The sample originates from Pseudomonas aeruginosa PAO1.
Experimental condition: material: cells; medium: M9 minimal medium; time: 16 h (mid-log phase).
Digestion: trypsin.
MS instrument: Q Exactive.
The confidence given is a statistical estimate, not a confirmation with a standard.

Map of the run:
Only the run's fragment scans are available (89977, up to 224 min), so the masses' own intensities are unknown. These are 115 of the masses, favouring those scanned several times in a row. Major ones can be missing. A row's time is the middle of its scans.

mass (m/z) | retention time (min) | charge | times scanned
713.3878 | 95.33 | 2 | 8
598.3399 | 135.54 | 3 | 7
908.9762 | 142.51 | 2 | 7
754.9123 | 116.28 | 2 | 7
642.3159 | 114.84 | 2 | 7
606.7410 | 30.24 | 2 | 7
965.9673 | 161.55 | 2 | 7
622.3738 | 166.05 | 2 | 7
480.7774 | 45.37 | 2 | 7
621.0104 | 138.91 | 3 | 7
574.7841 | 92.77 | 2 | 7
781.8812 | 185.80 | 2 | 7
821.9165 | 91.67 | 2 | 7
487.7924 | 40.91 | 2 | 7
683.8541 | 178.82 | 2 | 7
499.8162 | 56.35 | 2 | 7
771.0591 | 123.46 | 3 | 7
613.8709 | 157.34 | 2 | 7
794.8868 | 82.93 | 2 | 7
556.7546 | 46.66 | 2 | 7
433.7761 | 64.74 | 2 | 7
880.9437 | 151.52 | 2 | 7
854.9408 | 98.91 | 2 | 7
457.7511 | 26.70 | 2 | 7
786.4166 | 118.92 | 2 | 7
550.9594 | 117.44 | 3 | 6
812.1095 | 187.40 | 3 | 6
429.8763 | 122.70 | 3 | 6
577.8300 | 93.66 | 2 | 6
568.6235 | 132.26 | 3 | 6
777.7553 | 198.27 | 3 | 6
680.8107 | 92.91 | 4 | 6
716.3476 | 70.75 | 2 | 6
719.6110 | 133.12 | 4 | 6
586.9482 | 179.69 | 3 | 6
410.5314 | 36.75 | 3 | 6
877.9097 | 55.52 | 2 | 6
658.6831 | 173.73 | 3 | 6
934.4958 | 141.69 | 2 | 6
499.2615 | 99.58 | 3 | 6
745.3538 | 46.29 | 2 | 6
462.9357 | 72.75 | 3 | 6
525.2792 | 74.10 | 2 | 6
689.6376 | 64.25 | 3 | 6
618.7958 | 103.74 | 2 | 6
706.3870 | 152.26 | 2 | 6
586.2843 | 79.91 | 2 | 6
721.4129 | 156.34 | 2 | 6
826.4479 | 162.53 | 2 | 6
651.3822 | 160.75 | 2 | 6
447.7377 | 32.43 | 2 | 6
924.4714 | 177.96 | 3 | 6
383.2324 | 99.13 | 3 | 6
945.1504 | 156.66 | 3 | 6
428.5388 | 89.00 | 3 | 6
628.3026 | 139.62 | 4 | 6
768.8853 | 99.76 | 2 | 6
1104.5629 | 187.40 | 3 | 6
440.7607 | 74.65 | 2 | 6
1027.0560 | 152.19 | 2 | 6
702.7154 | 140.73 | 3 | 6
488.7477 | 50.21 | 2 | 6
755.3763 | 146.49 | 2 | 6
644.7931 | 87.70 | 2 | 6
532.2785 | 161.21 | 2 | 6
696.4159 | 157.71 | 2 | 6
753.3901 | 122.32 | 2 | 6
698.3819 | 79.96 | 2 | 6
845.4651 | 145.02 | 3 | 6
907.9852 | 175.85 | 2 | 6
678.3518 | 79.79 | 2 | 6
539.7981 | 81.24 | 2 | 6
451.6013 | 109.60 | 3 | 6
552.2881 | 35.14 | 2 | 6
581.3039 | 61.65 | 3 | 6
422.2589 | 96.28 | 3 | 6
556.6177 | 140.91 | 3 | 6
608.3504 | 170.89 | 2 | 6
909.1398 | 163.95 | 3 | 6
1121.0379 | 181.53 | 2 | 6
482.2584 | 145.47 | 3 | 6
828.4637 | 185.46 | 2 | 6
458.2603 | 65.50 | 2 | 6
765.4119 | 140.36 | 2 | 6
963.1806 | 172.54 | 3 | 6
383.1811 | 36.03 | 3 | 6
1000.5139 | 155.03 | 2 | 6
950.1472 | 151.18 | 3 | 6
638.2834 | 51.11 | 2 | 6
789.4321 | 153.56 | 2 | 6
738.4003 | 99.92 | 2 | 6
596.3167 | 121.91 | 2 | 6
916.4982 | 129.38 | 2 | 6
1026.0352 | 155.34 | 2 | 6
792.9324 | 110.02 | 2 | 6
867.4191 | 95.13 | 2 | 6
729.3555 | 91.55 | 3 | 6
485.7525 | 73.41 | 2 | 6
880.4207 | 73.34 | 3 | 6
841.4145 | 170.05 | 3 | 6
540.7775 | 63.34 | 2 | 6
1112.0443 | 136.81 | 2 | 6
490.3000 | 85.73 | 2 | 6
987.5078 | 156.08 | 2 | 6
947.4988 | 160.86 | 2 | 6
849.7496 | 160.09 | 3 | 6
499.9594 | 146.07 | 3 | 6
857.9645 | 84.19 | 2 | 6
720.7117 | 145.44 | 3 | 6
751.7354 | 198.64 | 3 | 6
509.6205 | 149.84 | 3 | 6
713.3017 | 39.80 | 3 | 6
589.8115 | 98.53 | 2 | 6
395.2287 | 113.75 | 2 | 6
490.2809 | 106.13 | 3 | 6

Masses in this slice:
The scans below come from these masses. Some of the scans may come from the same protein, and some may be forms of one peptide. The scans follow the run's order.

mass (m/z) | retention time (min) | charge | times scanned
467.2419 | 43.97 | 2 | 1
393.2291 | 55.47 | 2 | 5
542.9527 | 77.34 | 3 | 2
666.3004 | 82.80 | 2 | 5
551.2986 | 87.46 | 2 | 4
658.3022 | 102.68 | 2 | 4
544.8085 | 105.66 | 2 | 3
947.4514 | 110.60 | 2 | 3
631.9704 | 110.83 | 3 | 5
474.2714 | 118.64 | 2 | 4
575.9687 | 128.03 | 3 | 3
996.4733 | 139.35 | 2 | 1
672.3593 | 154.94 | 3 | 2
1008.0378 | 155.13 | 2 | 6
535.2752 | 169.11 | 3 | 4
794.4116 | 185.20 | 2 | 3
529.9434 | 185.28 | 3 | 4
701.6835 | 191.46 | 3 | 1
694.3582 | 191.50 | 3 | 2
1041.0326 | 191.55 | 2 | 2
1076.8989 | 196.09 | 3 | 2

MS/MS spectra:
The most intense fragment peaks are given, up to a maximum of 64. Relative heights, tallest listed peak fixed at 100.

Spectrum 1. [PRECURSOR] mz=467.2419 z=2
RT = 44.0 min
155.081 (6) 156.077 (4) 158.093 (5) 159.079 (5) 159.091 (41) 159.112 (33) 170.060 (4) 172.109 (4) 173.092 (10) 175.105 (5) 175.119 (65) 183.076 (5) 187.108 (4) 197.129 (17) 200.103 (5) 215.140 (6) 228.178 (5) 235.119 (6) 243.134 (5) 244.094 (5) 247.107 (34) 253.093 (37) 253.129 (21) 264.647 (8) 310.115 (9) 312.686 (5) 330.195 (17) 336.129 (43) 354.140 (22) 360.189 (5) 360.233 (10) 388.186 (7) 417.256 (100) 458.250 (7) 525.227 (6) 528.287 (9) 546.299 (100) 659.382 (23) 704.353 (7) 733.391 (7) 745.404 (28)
Top hit: (-17.03)-QYLEGGKR
Confidence in the match: very high
Runners-up: none
Source protein: Electron transfer flavoprotein-ubiquinone oxidoreductase (PA2953, Q9HZP5)
Fragment matches:
175.119,y1+
360.233,y3+
417.256,y4+
546.299,y5+
659.382,y6+
330.195,y6++
388.186,b3+
158.093,y1-NH3+
528.287,y5-H2O+
264.647,y5-H2O++
247.107,a2+
360.189,a3+
215.140,internal LE-CO
243.134,internal LE
244.094,internal EGG

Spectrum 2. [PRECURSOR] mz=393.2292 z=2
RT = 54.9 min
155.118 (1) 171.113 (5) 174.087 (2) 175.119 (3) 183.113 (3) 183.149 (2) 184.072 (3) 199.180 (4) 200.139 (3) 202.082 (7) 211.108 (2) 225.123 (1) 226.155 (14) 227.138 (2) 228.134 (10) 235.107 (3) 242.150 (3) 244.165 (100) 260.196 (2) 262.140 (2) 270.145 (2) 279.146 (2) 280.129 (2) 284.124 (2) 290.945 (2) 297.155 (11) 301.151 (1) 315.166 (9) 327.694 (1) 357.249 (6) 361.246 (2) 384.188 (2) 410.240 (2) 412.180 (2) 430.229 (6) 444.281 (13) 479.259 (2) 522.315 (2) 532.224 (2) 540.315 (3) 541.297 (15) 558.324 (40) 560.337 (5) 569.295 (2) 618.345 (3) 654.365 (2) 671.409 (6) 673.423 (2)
Top hit: GGLNSLPK
Confidence in the match: very high
Runners-up: none
Source protein: Electron transfer flavoprotein-ubiquinone oxidoreductase (PA2953, Q9HZP5)
Fragment matches:
244.165,y2+
357.249,y3+
444.281,y4+
558.324,y5+
671.409,y6+
228.134,b3+
226.155,y2-H2O+
227.138,y2-NH3+
540.315,y5-H2O+
541.297,y5-NH3+
327.694,y6-NH3++
412.180,b5-NH3+
200.139,a3+
171.113,internal GL
174.087,internal NS-CO
184.072,internal NS-H2O
202.082,internal NS
297.155,internal LNS-H2O
315.166,internal LNS

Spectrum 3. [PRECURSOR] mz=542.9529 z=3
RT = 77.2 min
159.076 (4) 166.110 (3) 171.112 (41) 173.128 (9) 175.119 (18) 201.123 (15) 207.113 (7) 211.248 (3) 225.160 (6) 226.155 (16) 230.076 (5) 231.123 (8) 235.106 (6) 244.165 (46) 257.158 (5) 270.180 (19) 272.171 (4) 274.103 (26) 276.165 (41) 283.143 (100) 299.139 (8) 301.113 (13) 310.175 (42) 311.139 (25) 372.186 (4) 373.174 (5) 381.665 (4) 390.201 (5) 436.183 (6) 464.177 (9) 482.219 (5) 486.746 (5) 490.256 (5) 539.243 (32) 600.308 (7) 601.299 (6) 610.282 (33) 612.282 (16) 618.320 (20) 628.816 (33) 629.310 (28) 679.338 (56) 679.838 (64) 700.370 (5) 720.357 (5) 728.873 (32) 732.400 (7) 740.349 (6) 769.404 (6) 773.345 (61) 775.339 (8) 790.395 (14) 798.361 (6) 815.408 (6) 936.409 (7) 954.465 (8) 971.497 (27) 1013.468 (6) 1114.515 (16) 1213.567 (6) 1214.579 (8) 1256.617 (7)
Top hit: GIVTGDLGVDREGNPK
Confidence in the match: very high
Runners-up: none
Source protein: Electron transfer flavoprotein-ubiquinone oxidoreductase (PA2953, Q9HZP5)
Fragment matches:
244.165,y2+
700.370,y6+
815.408,y7+
971.497,y9+
600.308,y11++
1256.617,y12+
628.816,y12++
679.338,y13++
728.873,y14++
171.112,b2+
270.180,b3+
226.155,y2-H2O+
798.361,y7-NH3+
954.465,y9-NH3+
720.357,y14-NH3++
274.103,internal TGD
301.113,internal EGN
373.174,internal VTGD
679.838,y13++ M+1
Probably co-isolated: FYYAGGDYK/2 at m/z 542.24, with y2+ 310.175, b2+ 311.139, y5+ 539.243, y6+ 610.282, y7+ 773.345, y8+ 936.409

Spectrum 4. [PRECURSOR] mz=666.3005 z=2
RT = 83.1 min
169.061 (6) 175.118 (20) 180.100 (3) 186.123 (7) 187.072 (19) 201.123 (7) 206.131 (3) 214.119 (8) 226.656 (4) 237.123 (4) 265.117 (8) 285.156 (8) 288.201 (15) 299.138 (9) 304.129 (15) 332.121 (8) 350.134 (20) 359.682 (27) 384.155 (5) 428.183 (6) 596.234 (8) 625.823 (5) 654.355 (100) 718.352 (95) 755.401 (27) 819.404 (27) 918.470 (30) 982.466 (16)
Top hit: EGYYTPGM(+15.99)ELR
Confidence in the match: very high
Runners-up: none
Source protein: Electron transfer flavoprotein-ubiquinone oxidoreductase (PA2953, Q9HZP5)
Fragment matches:
175.118,y1+
288.201,y2+
718.352,y6+
359.682,y6++
819.404,y7+
982.466,y8+
187.072,b2+
350.134,b3+
654.355,y6-CH4SO+
755.401,y7-CH4SO+
918.470,y8-CH4SO+
169.061,b2-H2O+
332.121,b3-H2O+
596.234,b5-H2O+
237.123,internal YT-CO
265.117,internal YT
384.155,internal GYY
428.183,internal YYT

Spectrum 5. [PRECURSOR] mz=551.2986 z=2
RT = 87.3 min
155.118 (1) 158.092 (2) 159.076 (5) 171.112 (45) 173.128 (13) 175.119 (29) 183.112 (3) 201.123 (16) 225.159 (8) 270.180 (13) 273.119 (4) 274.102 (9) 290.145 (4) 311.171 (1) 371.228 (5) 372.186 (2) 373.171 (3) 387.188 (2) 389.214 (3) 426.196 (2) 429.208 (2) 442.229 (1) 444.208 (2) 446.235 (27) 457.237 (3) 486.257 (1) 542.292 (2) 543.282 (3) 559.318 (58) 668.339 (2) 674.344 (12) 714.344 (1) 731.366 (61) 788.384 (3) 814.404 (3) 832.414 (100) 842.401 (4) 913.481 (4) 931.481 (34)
Compared with scan 3, the neutral mass is about 525.25 Da lighter. The peaks in common include scan 3's b2+ and b3+. Shifted by that mass: that scan's y6+ to 175.119 (y1+ here), y9+ to 446.235 (y4+ here), y12+ to 731.366 (y7+ here).
Top hit: GIVTGDLGVDR
Confidence in the match: very high
Runners-up: none
Source protein: Electron transfer flavoprotein-ubiquinone oxidoreductase (PA2953, Q9HZP5)
Fragment matches:
175.119,y1+
290.145,y2+
389.214,y3+
446.235,y4+
559.318,y5+
674.344,y6+
731.366,y7+
832.414,y8+
931.481,y9+
171.112,b2+
270.180,b3+
371.228,b4+
158.092,y1-NH3+
273.119,y2-NH3+
372.186,y3-NH3+
429.208,y4-NH3+
714.344,y7-NH3+
814.404,y8-H2O+
457.237,y9-H2O++
542.292,precursor-H2O++
159.076,internal TG
173.128,internal VT-CO
183.112,internal VT-H2O
201.123,internal VT
274.102,internal TGD
373.171,internal VTGD
387.188,internal TGDL

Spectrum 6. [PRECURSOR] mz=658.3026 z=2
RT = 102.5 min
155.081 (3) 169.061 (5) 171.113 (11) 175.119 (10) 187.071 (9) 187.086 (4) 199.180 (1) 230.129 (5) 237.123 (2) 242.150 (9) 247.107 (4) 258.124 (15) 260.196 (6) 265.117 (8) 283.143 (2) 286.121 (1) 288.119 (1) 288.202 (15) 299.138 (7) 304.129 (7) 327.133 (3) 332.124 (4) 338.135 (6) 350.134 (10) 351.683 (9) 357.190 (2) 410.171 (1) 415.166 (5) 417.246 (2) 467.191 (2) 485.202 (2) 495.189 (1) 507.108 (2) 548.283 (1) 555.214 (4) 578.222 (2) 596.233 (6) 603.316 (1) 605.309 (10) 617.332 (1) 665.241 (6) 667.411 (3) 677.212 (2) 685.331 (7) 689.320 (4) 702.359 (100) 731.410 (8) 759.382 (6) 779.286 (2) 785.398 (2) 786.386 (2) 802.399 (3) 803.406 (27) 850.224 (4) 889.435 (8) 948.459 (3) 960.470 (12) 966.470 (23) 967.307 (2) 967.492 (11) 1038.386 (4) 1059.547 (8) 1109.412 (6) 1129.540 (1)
Against scan 4, the neutral mass is about 16.00 Da lighter. Recurring here: that scan's b2+, b3+, y1+ and y2+. Shifted by that mass, divided by the ion's charge: that scan's y6+ to 702.359, y6++ to 351.683, y7+ to 803.406, y8+ to 966.470.
Top hit: EGYYTPGMELR
Confidence in the match: very high
Runners-up: none
Source protein: Electron transfer flavoprotein-ubiquinone oxidoreductase (PA2953, Q9HZP5)
Fragment matches:
175.119,y1+
288.202,y2+
417.246,y3+
548.283,y4+
605.309,y5+
702.359,y6+
351.683,y6++
803.406,y7+
966.470,y8+
1129.540,y9+
187.071,b2+
350.134,b3+
685.331,y6-NH3+
785.398,y7-H2O+
786.386,y7-NH3+
948.459,y8-H2O+
169.061,b2-H2O+
332.124,b3-H2O+
495.189,b4-H2O+
596.233,b5-H2O+
155.081,internal PG
237.123,internal YT-CO
247.107,internal YT-H2O
265.117,internal YT
286.121,internal PGM
299.138,internal YY-CO
327.133,internal YY
415.166,internal PGME
485.202,internal GYYT

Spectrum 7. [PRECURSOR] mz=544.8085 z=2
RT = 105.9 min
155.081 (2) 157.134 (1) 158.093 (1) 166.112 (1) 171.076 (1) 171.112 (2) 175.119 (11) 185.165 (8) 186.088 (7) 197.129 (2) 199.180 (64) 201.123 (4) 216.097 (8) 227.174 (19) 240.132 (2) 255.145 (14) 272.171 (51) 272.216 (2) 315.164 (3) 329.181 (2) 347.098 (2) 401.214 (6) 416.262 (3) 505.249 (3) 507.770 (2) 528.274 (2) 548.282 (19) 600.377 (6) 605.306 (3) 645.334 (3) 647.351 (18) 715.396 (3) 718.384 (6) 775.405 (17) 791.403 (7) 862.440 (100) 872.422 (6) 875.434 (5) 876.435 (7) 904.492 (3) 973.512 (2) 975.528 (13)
Top hit: ILSGAVFEPR
Confidence in the match: very high
Runners-up: none
Source protein: Electron transfer flavoprotein-ubiquinone oxidoreductase (PA2953, Q9HZP5)
Fragment matches:
175.119,y1+
272.171,y2+
401.214,y3+
548.282,y4+
647.351,y5+
718.384,y6+
775.405,y7+
862.440,y8+
975.528,y9+
227.174,b2+
158.093,y1-NH3+
255.145,y2-NH3+
199.180,a2+
171.112,internal AV
201.123,internal LS
216.097,internal SGA
315.164,internal SGAV
329.181,internal LSGA

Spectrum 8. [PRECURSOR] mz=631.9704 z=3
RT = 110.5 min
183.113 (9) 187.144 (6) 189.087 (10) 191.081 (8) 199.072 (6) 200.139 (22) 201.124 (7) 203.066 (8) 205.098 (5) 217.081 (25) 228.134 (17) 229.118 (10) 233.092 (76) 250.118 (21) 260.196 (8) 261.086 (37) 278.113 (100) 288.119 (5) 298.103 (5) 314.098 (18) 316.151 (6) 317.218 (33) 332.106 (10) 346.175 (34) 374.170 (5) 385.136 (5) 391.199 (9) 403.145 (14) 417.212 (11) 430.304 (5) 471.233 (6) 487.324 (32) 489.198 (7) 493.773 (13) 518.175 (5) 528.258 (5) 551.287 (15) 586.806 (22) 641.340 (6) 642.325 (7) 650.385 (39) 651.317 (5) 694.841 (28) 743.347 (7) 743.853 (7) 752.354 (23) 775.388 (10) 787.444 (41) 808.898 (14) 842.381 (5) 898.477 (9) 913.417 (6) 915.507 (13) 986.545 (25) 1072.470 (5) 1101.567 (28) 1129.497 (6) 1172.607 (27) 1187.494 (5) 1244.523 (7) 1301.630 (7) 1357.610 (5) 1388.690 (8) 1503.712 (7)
Top hit: YNLDSEADAQHYGIGIK
Confidence in the match: very high
Runners-up: none
Source protein: Electron transfer flavoprotein-ubiquinone oxidoreductase (PA2953, Q9HZP5)
Fragment matches:
260.196,y2+
317.218,y3+
430.304,y4+
487.324,y5+
650.385,y6+
787.444,y7+
915.507,y8+
986.545,y9+
493.773,y9++
1101.567,y10+
551.287,y10++
1172.607,y11+
586.806,y11++
1301.630,y12+
651.317,y12++
1388.690,y13+
694.841,y13++
1503.712,y14+
752.354,y14++
808.898,y15++
278.113,b2+
391.199,b3+
1244.523,b11+
898.477,y8-NH3+
642.325,y12-H2O++
743.347,y14-H2O++
743.853,y14-NH3++
261.086,b2-NH3+
374.170,b3-NH3+
489.198,b4-NH3+
250.118,a2+
189.087,internal SE-CO
199.072,internal SE-H2O
200.139,internal NL-CO
201.124,internal LD-CO
203.066,internal DS
217.081,internal SE
228.134,internal NL
229.118,internal LD
288.119,internal SEA
314.098,internal DSE-H2O
316.151,internal LDS
332.106,internal DSE
403.145,internal DSEA
471.233,internal HYGI

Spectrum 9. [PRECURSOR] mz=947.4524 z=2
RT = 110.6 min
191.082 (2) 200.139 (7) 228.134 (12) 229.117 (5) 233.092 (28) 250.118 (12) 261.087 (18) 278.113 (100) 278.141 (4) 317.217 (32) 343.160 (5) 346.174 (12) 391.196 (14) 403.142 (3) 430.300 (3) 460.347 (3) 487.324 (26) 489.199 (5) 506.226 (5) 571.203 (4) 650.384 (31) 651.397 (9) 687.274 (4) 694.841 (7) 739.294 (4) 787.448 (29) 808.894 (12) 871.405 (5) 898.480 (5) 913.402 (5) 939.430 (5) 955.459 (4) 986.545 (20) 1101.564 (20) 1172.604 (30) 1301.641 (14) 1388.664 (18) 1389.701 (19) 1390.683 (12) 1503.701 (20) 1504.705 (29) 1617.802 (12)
The same neutral mass as scan 8, in a different charge state and at about the same time. Recurring here: that scan's y9+, y10+, y11+, y12+, y13+, y13++, y14+ and y15++.
Top hit: YNLDSEADAQHYGIGIK
Confidence in the match: very high
Runners-up: none
Source protein: Electron transfer flavoprotein-ubiquinone oxidoreductase (PA2953, Q9HZP5)
Fragment matches:
317.217,y3+
430.300,y4+
487.324,y5+
650.384,y6+
787.448,y7+
986.545,y9+
1101.564,y10+
1172.604,y11+
1301.641,y12+
1388.664,y13+
694.841,y13++
1503.701,y14+
808.894,y15++
278.113,b2+
391.196,b3+
506.226,b4+
898.480,y8-NH3+
261.087,b2-NH3+
489.199,b4-NH3+
250.118,a2+
200.139,internal NL-CO
228.134,internal NL
229.117,internal LD
343.160,internal NLD
403.142,internal DSEA
1504.705,y14+ M+1

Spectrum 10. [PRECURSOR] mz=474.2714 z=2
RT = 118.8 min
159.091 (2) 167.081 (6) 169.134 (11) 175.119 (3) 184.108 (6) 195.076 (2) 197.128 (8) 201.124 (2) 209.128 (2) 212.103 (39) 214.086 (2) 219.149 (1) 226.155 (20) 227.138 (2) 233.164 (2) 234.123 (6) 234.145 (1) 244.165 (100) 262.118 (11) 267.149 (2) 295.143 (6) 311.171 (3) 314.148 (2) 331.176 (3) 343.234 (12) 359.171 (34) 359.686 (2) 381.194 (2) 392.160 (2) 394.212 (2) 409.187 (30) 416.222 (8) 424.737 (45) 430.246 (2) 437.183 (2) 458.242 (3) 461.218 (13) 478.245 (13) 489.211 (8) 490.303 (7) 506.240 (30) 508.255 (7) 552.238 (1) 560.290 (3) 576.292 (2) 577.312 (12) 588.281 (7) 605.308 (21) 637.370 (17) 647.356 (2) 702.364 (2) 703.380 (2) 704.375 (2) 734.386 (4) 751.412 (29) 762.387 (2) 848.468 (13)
Top hit: VPNFFVPK
Confidence in the match: very high
Runners-up: none
Source protein: Electron transfer flavoprotein-ubiquinone oxidoreductase (PA2953, Q9HZP5)
Fragment matches:
244.165,y2+
343.234,y3+
490.303,y4+
637.370,y5+
751.412,y6+
848.468,y7+
424.737,y7++
197.128,b2+
311.171,b3+
458.242,b4+
605.308,b5+
704.375,b6+
226.155,y2-H2O+
227.138,y2-NH3+
734.386,y6-NH3+
416.222,y7-NH3++
588.281,b5-NH3+
169.134,a2+
430.246,a4+
577.312,a5+
184.108,internal PN-CO
212.103,internal PN
234.123,internal NF-CO
262.118,internal NF
267.149,internal FF-CO
295.143,internal FF
359.171,internal PNF
394.212,internal FFV
409.187,internal NFF
506.240,internal PNFF
508.255,internal NFFV
702.364,internal PNFFVP

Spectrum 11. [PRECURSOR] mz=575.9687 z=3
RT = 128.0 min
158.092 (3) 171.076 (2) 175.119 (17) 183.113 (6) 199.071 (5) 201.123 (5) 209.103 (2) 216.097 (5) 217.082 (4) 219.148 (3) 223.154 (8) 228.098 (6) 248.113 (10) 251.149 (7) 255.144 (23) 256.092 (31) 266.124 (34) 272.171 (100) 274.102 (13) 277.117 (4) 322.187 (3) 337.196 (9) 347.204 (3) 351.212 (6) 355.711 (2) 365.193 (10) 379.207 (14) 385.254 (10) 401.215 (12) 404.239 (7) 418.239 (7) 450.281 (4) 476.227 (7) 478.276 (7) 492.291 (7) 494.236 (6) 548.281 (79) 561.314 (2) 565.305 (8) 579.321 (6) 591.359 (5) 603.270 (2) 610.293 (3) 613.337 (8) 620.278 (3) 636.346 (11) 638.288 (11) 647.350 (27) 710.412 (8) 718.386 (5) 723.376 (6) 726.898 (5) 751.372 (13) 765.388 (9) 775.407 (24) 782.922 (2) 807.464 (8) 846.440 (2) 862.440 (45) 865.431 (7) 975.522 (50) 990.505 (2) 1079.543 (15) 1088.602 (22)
Compared with scan 7, the neutral mass is about 637.28 Da heavier. Shared peaks include that scan's y2+, y3+, y4+, y5+, y6+, y7+, y8+ and y9+.
Top hit: GSEVGAHILSGAVFEPR
Confidence in the match: very high
Runners-up: none
Source protein: Electron transfer flavoprotein-ubiquinone oxidoreductase (PA2953, Q9HZP5)
Fragment matches:
175.119,y1+
272.171,y2+
401.215,y3+
548.281,y4+
647.350,y5+
718.386,y6+
775.407,y7+
862.440,y8+
975.522,y9+
1088.602,y10+
613.337,y11++
726.898,y14++
274.102,b3+
638.288,b7+
751.372,b8+
1079.543,b12+
158.092,y1-NH3+
255.144,y2-NH3+
256.092,b3-H2O+
620.278,b7-H2O+
846.440,b9-H2O+
990.505,b11-H2O+
610.293,a7+
723.376,a8+
183.113,internal LS-H2O
199.071,internal SE-H2O
201.123,internal LS
209.103,internal AH
216.097,internal SGA
217.082,internal SE
223.154,internal HI-CO
251.149,internal HI
266.124,internal GAH
277.117,internal FE
322.187,internal AHI
365.193,internal VGAH
379.207,internal GAHI
Probably co-isolated: GINTHGLDGVEAFAATR/3 at m/z 576.96, with y3+ 347.204, y4+ 418.239, y5+ 565.305, y6+ 636.346, y7+ 765.388

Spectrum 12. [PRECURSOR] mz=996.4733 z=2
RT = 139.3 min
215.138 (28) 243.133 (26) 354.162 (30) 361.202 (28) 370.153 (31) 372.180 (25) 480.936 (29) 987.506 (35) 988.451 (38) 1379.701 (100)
Top hit: TMHNEGNYIISLGNLC(+57.02)R
Confidence in the match: low
Runners-up: none
Source protein: Electron transfer flavoprotein-ubiquinone oxidoreductase (PA2953, Q9HZP5), if the peptide is right
Fragment matches:
1379.701,y12+
370.153,b3+

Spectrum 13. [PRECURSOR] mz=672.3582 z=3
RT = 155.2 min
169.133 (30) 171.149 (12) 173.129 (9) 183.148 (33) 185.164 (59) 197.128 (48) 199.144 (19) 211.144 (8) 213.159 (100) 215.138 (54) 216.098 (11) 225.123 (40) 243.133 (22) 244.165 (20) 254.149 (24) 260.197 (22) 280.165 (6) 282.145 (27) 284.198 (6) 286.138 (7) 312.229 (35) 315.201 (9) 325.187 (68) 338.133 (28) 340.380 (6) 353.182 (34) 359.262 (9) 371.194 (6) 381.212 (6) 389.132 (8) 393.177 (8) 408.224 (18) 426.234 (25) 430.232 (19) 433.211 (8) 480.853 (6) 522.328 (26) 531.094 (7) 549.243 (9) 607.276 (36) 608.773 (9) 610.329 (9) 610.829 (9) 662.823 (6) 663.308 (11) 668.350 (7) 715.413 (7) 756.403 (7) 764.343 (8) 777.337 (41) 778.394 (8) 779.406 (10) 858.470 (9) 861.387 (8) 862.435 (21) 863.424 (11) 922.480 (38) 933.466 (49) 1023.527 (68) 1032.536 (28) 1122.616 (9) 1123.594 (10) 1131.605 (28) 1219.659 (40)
Top hit: ELGAPLNTPVTGDDIYVLK
Confidence in the match: very high
Runners-up: none
Source protein: Electron transfer flavoprotein-ubiquinone oxidoreductase (PA2953, Q9HZP5)
Fragment matches:
260.197,y2+
359.262,y3+
522.328,y4+
922.480,y8+
1023.527,y9+
1122.616,y10+
1219.659,y11+
610.329,y11++
858.470,y16++
243.133,b2+
371.194,b4+
225.123,b2-H2O+
282.145,b3-H2O+
353.182,b4-H2O+
778.394,b8-H2O+
779.406,b8-NH3+
215.138,a2+
325.187,internal PLN
389.132,internal TGDD
426.234,internal PLNT
610.829,y11++ M+1

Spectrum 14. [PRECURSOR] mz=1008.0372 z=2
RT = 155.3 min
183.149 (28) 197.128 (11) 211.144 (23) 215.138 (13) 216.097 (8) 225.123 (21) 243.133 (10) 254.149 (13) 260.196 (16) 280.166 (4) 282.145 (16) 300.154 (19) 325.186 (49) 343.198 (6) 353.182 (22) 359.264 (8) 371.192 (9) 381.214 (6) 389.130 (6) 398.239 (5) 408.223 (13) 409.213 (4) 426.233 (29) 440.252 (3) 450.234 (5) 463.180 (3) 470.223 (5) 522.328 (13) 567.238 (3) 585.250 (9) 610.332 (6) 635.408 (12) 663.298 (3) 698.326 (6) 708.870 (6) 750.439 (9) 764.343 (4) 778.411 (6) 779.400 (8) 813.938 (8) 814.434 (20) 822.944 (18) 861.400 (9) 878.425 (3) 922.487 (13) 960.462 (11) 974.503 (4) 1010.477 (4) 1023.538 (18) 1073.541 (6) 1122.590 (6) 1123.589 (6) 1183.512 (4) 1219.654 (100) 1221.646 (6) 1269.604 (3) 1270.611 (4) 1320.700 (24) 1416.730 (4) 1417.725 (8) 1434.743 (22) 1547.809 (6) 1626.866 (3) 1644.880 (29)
Same neutral mass as scan 13, at another charge and at about the same time. Recurring here: that scan's b4+, y2+, y3+, y4+, y8+, y9+, y11+ and y11++.
Top hit: ELGAPLNTPVTGDDIYVLK
Confidence in the match: very high
Runners-up: none
Source protein: Electron transfer flavoprotein-ubiquinone oxidoreductase (PA2953, Q9HZP5)
Fragment matches:
260.196,y2+
359.264,y3+
522.328,y4+
635.408,y5+
750.439,y6+
922.487,y8+
1023.538,y9+
1219.654,y11+
610.332,y11++
1320.700,y12+
1434.743,y13+
1644.880,y15+
822.944,y15++
243.133,b2+
300.154,b3+
371.192,b4+
1416.730,y13-H2O+
1417.725,y13-NH3+
708.870,y13-H2O++
1626.866,y15-H2O+
813.938,y15-H2O++
814.434,y15-NH3++
225.123,b2-H2O+
282.145,b3-H2O+
353.182,b4-H2O+
450.234,b5-H2O+
778.411,b8-H2O+
215.138,a2+
343.198,a4+
183.149,internal PL-CO
197.128,internal PV
211.144,internal PL
216.097,internal NT
325.186,internal PLN
389.130,internal TGDD
426.233,internal PLNT
470.223,internal PVTGD
585.250,internal PVTGDD

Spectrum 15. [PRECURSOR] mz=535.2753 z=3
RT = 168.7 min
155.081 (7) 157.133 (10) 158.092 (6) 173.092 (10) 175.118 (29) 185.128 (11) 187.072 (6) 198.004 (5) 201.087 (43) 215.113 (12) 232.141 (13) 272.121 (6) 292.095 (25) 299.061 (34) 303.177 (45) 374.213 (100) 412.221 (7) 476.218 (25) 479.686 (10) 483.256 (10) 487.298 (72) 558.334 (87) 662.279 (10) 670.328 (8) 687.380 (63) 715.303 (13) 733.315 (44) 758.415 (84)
Top hit: SGM(+15.99)LAADAIAEALAAGR
Confidence in the match: very high
Runners-up: none
Source protein: Electron transfer flavoprotein-ubiquinone oxidoreductase (PA2953, Q9HZP5)
Fragment matches:
175.118,y1+
232.141,y2+
303.177,y3+
374.213,y4+
487.298,y5+
558.334,y6+
687.380,y7+
758.415,y8+
292.095,b3+
476.218,b5+
662.279,b7+
733.315,b8+
158.092,y1-NH3+
215.113,y2-NH3+
412.221,b5-CH4SO+
483.256,b6-CH4SO+
715.303,b8-H2O+
157.133,internal LA-CO
173.092,internal AE-CO
185.128,internal LA
187.072,internal AD
201.087,internal AE
272.121,internal AEA

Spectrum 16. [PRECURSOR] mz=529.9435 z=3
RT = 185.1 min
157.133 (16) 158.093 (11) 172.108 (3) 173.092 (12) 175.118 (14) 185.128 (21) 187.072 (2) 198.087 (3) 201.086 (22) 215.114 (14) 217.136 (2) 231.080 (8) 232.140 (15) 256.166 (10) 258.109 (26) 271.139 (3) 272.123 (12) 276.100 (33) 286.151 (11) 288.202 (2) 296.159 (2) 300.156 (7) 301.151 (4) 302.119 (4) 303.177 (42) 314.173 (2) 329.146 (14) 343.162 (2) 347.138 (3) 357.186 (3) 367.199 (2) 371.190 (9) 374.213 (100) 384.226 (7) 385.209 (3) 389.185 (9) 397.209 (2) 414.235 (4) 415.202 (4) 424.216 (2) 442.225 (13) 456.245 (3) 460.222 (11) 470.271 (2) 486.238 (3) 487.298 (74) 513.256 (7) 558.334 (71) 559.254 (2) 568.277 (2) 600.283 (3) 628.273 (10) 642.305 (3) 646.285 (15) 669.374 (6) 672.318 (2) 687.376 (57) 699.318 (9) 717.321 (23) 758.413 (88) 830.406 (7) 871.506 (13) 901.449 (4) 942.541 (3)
Compared with scan 15, the neutral mass is about 16.00 Da lighter. Recurring here: that scan's y1+, y2+, y3+, y4+, y5+, y6+, y7+ and y8+. Moved by the same mass: scan 15's b3+ to 276.100, b5+ to 460.222, b7+ to 646.285, b8+ to 717.321.
Top hit: SGMLAADAIAEALAAGR
Confidence in the match: very high
Runners-up: none
Source protein: Electron transfer flavoprotein-ubiquinone oxidoreductase (PA2953, Q9HZP5)
Fragment matches:
175.118,y1+
232.140,y2+
303.177,y3+
374.213,y4+
487.298,y5+
558.334,y6+
687.376,y7+
758.413,y8+
942.541,y10+
276.100,b3+
389.185,b4+
460.222,b5+
646.285,b7+
717.321,b8+
830.406,b9+
901.449,b10+
158.093,y1-NH3+
215.114,y2-NH3+
286.151,y3-NH3+
357.186,y4-NH3+
470.271,y5-NH3+
628.273,b7-H2O+
699.318,b8-H2O+
157.133,internal LA-CO
173.092,internal AE-CO
185.128,internal LA
187.072,internal AD
201.086,internal AE
256.166,internal LAA
258.109,internal AAD
272.123,internal AEA
296.159,internal IAE-H2O
300.156,internal DAI
314.173,internal IAE
329.146,internal AADA
371.190,internal LAAD
385.209,internal AIAE

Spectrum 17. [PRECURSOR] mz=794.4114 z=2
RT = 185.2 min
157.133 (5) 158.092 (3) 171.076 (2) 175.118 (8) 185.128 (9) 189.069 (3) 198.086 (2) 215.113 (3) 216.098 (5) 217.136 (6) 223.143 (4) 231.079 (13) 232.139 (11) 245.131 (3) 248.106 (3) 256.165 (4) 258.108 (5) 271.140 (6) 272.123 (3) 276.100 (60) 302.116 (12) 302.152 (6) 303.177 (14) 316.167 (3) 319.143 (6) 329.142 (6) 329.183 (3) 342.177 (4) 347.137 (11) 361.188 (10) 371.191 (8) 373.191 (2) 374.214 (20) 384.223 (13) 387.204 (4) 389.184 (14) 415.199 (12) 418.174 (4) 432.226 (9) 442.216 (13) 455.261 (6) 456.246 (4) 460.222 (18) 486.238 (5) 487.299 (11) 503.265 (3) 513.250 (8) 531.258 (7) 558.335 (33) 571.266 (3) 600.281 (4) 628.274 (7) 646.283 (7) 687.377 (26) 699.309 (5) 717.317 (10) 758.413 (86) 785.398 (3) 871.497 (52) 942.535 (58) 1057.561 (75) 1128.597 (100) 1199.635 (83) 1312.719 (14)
The same neutral mass as scan 16, in a different charge state and at about the same time. The peaks in common include scan 16's y2+, y3+, y4+, y5+, y6+, y7+, y8+ and y10+.
Top hit: SGMLAADAIAEALAAGR
Confidence in the match: very high
Runners-up: none
Source protein: Electron transfer flavoprotein-ubiquinone oxidoreductase (PA2953, Q9HZP5)
Fragment matches:
175.118,y1+
232.139,y2+
303.177,y3+
374.214,y4+
487.299,y5+
558.335,y6+
687.377,y7+
758.413,y8+
871.497,y9+
942.535,y10+
1057.561,y11+
1128.597,y12+
1199.635,y13+
1312.719,y14+
276.100,b3+
389.184,b4+
460.222,b5+
531.258,b6+
646.283,b7+
717.317,b8+
158.092,y1-NH3+
215.113,y2-NH3+
513.250,b6-H2O+
628.274,b7-H2O+
699.309,b8-H2O+
248.106,a3+
361.188,a4+
432.226,a5+
503.265,a6+
785.398,precursor-H2O++
157.133,internal LA-CO
185.128,internal LA
189.069,internal GM
217.136,internal ML-CO
245.131,internal ML
256.165,internal LAA
258.108,internal AAD
272.123,internal AEA
302.152,internal GML
316.167,internal MLA
329.142,internal AADA
371.191,internal LAAD
373.191,internal GMLA
387.204,internal MLAA

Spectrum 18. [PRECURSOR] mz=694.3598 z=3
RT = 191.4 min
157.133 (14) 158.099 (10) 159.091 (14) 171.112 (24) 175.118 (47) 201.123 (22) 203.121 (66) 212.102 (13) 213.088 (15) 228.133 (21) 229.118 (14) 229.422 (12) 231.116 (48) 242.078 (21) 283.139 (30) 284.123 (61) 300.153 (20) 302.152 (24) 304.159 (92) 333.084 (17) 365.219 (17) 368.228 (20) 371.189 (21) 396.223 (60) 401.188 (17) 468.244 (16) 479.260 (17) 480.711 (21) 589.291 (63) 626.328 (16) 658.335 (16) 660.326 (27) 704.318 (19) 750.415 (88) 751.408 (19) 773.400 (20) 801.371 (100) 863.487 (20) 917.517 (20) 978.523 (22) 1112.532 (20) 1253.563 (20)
Top hit: MVFPGGALIGC(+57.02)DLGTLNFAK
Confidence in the match: high
Runners-up: none
Source protein: Electron transfer flavoprotein-ubiquinone oxidoreductase (PA2953, Q9HZP5)
Fragment matches:
365.219,y3+
479.260,y4+
750.415,y7+
863.487,y8+
978.523,y9+
231.116,b2+
660.326,b7+
773.400,b8+
201.123,y2-NH3+
203.121,a2+
212.102,internal PGG
283.139,internal PGGA
302.152,internal FPG
333.084,internal GC(+57.02)D
396.223,internal PGGAL

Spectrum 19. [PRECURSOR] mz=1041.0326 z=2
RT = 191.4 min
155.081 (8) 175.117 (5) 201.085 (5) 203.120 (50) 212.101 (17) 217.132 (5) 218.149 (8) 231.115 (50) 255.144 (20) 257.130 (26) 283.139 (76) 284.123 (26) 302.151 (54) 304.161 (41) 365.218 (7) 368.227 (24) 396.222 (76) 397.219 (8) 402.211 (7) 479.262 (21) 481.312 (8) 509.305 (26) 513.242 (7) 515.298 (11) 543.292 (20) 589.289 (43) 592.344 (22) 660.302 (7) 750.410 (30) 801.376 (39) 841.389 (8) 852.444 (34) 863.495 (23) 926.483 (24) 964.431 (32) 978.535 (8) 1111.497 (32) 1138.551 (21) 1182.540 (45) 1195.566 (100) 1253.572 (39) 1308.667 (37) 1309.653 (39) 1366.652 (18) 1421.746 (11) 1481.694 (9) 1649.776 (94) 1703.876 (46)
The same neutral mass as scan 18, in a different charge state and at about the same time. The peaks in common include scan 18's b2+, y3+, y4+, y7+, y8+ and y9+.
Top hit: MVFPGGALIGC(+57.02)DLGTLNFAK
Confidence in the match: very high
Runners-up: none
Source protein: Electron transfer flavoprotein-ubiquinone oxidoreductase (PA2953, Q9HZP5)
Fragment matches:
218.149,y2+
365.218,y3+
479.262,y4+
592.344,y5+
750.410,y7+
863.495,y8+
978.535,y9+
1138.551,y10+
1195.566,y11+
1308.667,y12+
1421.746,y13+
1703.876,y17+
852.444,y17++
231.115,b2+
589.289,b6+
203.120,a2+
212.101,internal PGG
283.139,internal PGGA
396.222,internal PGGAL
509.305,internal PGGALI
Probably co-isolated: GLMMPADLAAFYPDLGDER/2 at m/z 1041.49, with y1+ 175.117, b3+ 302.151, y2+ 304.161, y7+ 801.376, y8+ 964.431, y9+ 1111.497, y10+ 1182.540, y11+ 1253.572, y13+ 1481.694, y15+ 1649.776

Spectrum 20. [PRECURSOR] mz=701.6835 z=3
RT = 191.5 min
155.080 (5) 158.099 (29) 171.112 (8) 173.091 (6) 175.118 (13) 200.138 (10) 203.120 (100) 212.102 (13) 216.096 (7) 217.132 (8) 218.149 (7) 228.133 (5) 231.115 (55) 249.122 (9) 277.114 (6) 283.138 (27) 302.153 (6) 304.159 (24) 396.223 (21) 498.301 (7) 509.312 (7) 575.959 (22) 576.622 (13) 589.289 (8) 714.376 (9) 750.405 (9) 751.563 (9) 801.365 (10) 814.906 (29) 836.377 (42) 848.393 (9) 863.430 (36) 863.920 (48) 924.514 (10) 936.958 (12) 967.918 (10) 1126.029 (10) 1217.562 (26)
Top hit: MVFPGGALIGC(+57.02)DLGTLNFAK, carrying a sodium ion in place of a proton (+21.982 Da) at an undetermined site
Confidence in the match: low
Runners-up: none
Source protein: Electron transfer flavoprotein-ubiquinone oxidoreductase (PA2953, Q9HZP5), if the peptide is right
Fragment matches:
218.149,y2+
750.405,y7+
1217.562,y11+
814.906,y16++
863.430,y17++
575.959,y17+++
936.958,y18++
231.115,b2+
589.289,b6+
200.138,y2-H2O+
203.120,a2+
155.080,internal PG
171.112,internal IG
212.102,internal PGG
228.133,internal LN
283.138,internal PGGA
396.223,internal PGGAL

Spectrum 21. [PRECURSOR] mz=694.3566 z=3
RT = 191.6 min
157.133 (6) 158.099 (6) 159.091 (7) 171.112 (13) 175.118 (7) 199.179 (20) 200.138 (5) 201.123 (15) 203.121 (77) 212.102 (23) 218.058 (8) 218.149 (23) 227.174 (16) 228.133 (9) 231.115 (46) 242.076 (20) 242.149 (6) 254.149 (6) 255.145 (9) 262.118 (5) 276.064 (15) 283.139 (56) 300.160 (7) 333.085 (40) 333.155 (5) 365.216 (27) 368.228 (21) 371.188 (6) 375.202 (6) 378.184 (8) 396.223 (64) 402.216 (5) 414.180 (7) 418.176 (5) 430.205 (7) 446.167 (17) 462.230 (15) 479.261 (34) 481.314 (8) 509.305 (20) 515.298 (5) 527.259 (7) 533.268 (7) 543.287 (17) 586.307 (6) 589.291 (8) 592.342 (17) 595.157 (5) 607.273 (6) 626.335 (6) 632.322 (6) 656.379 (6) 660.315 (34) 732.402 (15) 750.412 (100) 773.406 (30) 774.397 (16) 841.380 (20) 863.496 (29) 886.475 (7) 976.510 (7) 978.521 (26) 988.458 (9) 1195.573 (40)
Same neutral mass as scan 19, at another charge and at about the same time. Recurring here: that scan's y2+, y3+, y4+, y5+, y7+, y8+, y9+ and y11+.
Top hit: MVFPGGALIGC(+57.02)DLGTLNFAK
Confidence in the match: very high
Runners-up: none
Source protein: Electron transfer flavoprotein-ubiquinone oxidoreductase (PA2953, Q9HZP5)
Fragment matches:
218.149,y2+
365.216,y3+
479.261,y4+
592.342,y5+
750.412,y7+
863.496,y8+
978.521,y9+
1195.573,y11+
231.115,b2+
378.184,b3+
660.315,b7+
773.406,b8+
886.475,b9+
200.138,y2-H2O+
201.123,y2-NH3+
462.230,y4-NH3+
732.402,y7-H2O+
203.121,a2+
632.322,a7+
171.112,internal IG
199.179,internal LI-CO
212.102,internal PGG
218.058,internal GC(+57.02)
227.174,internal LI
228.133,internal LN
242.149,internal GAL
262.118,internal NF
276.064,internal C(+57.02)D
283.139,internal PGGA
333.085,internal GC(+57.02)D
333.155,internal NFA
375.202,internal LNF
396.223,internal PGGAL
446.167,internal IGC(+57.02)D
509.305,internal PGGALI

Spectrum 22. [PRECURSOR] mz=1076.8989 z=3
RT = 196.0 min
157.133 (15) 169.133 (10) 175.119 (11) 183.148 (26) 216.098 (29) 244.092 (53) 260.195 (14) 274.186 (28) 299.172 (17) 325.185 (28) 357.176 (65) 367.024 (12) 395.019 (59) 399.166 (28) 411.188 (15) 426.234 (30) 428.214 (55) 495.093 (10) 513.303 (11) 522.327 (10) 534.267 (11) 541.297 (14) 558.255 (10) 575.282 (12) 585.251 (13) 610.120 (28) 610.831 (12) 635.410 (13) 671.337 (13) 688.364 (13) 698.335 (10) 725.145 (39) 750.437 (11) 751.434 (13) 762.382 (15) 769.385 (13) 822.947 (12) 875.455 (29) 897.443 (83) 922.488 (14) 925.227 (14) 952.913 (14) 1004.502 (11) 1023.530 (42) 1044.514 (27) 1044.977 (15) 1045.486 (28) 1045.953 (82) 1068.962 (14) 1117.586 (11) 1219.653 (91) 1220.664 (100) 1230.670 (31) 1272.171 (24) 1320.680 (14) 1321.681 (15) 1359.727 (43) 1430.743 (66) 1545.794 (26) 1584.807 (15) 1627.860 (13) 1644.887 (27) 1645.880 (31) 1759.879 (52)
Relative to scan 14, this peptide measures about 1213.62 Da heavier. Recurring here: scan 14's y5+, y6+, y8+, y9+, y11+, y12+, y15+ and y15++. Moved by the same mass: that scan's b4+ to 1584.807 (b14+ here).
Top hit: ALNELFPDWKELGAPLNTPVTGDDIYVLK
Confidence in the match: high
Runners-up: none
Source protein: Electron transfer flavoprotein-ubiquinone oxidoreductase (PA2953, Q9HZP5)
Fragment matches:
260.195,y2+
522.327,y4+
635.410,y5+
750.437,y6+
922.488,y8+
1023.530,y9+
1219.653,y11+
1320.680,y12+
1644.887,y15+
822.947,y15++
299.172,b3+
428.214,b4+
541.297,b5+
688.364,b6+
1584.807,b14+
1627.860,y15-NH3+
411.188,b4-NH3+
671.337,b6-NH3+
157.133,a2+
513.303,a5+
325.185,internal PLN
357.176,internal LNE
399.166,internal PDW
426.234,internal PLNT
585.251,internal PVTGDD
769.385,internal PDWKEL
1220.664,y11+ M+1
1321.681,y12+ M+1
1645.880,y15+ M+1

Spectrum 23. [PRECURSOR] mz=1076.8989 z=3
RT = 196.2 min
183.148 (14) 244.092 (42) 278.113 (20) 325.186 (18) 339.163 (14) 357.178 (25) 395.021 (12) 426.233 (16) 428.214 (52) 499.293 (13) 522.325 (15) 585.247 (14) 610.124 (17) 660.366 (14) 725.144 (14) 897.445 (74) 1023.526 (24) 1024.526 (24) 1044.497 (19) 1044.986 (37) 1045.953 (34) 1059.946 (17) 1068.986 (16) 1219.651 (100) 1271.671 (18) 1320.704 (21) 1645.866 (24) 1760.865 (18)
The same precursor as scan 22 and at about the same time. Shared peaks include that scan's b4+, y4+, y9+, y11+ and y12+.
Top hit: ALNELFPDWKELGAPLNTPVTGDDIYVLK
Confidence in the match: low
Runners-up: none
Source protein: Electron transfer flavoprotein-ubiquinone oxidoreductase (PA2953, Q9HZP5), if the peptide is right
Fragment matches:
522.325,y4+
1023.526,y9+
1219.651,y11+
1320.704,y12+
428.214,b4+
325.186,internal PLN
339.163,internal LNE-H2O
357.178,internal LNE
426.233,internal PLNT
585.247,internal PVTGDD
1024.526,y9+ M+1

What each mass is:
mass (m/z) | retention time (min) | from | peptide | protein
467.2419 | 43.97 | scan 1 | (-17.03)-QYLEGGKR | PA2953
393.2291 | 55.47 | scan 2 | GGLNSLPK | PA2953
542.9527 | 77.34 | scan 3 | GIVTGDLGVDREGNPK | PA2953
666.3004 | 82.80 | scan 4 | EGYYTPGM(+15.99)ELR | PA2953
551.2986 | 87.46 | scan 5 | GIVTGDLGVDR | PA2953
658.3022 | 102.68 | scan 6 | EGYYTPGMELR | PA2953
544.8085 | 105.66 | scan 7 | ILSGAVFEPR | PA2953
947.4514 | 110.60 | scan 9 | YNLDSEADAQHYGIGIK | PA2953
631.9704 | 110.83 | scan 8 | YNLDSEADAQHYGIGIK | PA2953
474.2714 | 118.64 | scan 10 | VPNFFVPK | PA2953
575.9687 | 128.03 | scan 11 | GSEVGAHILSGAVFEPR | PA2953
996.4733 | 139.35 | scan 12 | TMHNEGNYIISLGNLC(+57.02)R (uncertain) | PA2953, if the peptide is right
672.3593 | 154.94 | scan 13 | ELGAPLNTPVTGDDIYVLK | PA2953
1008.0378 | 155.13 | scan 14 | ELGAPLNTPVTGDDIYVLK | PA2953
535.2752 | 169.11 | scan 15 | SGM(+15.99)LAADAIAEALAAGR | PA2953
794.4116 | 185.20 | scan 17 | SGMLAADAIAEALAAGR | PA2953
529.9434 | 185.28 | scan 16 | SGMLAADAIAEALAAGR | PA2953
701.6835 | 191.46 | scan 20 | MVFPGGALIGC(+57.02)DLGTLNFAK + a sodium ion in place of a proton (+21.982 Da) (site open) (only a guess) | PA2953, if the peptide is right
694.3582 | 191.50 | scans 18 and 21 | MVFPGGALIGC(+57.02)DLGTLNFAK | PA2953
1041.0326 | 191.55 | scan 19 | MVFPGGALIGC(+57.02)DLGTLNFAK | PA2953
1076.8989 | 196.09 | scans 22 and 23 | ALNELFPDWKELGAPLNTPVTGDDIYVLK | PA2953

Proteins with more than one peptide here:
- Scans 1, 2, 3, 4, 5, 6, 7, 8, 9, 10, 11, 13, 14, 15, 16, 17, 18, 19, 21 and 22: 13 peptides of Electron transfer flavoprotein-ubiquinone oxidoreductase (PA2953, Q9HZP5). These scans cover residues 45-90, 98-105, 154-180, 202-218, 291-298, 309-336 and 346-362 of its 551 residues. Scans 12, 20 and 23 may belong here too.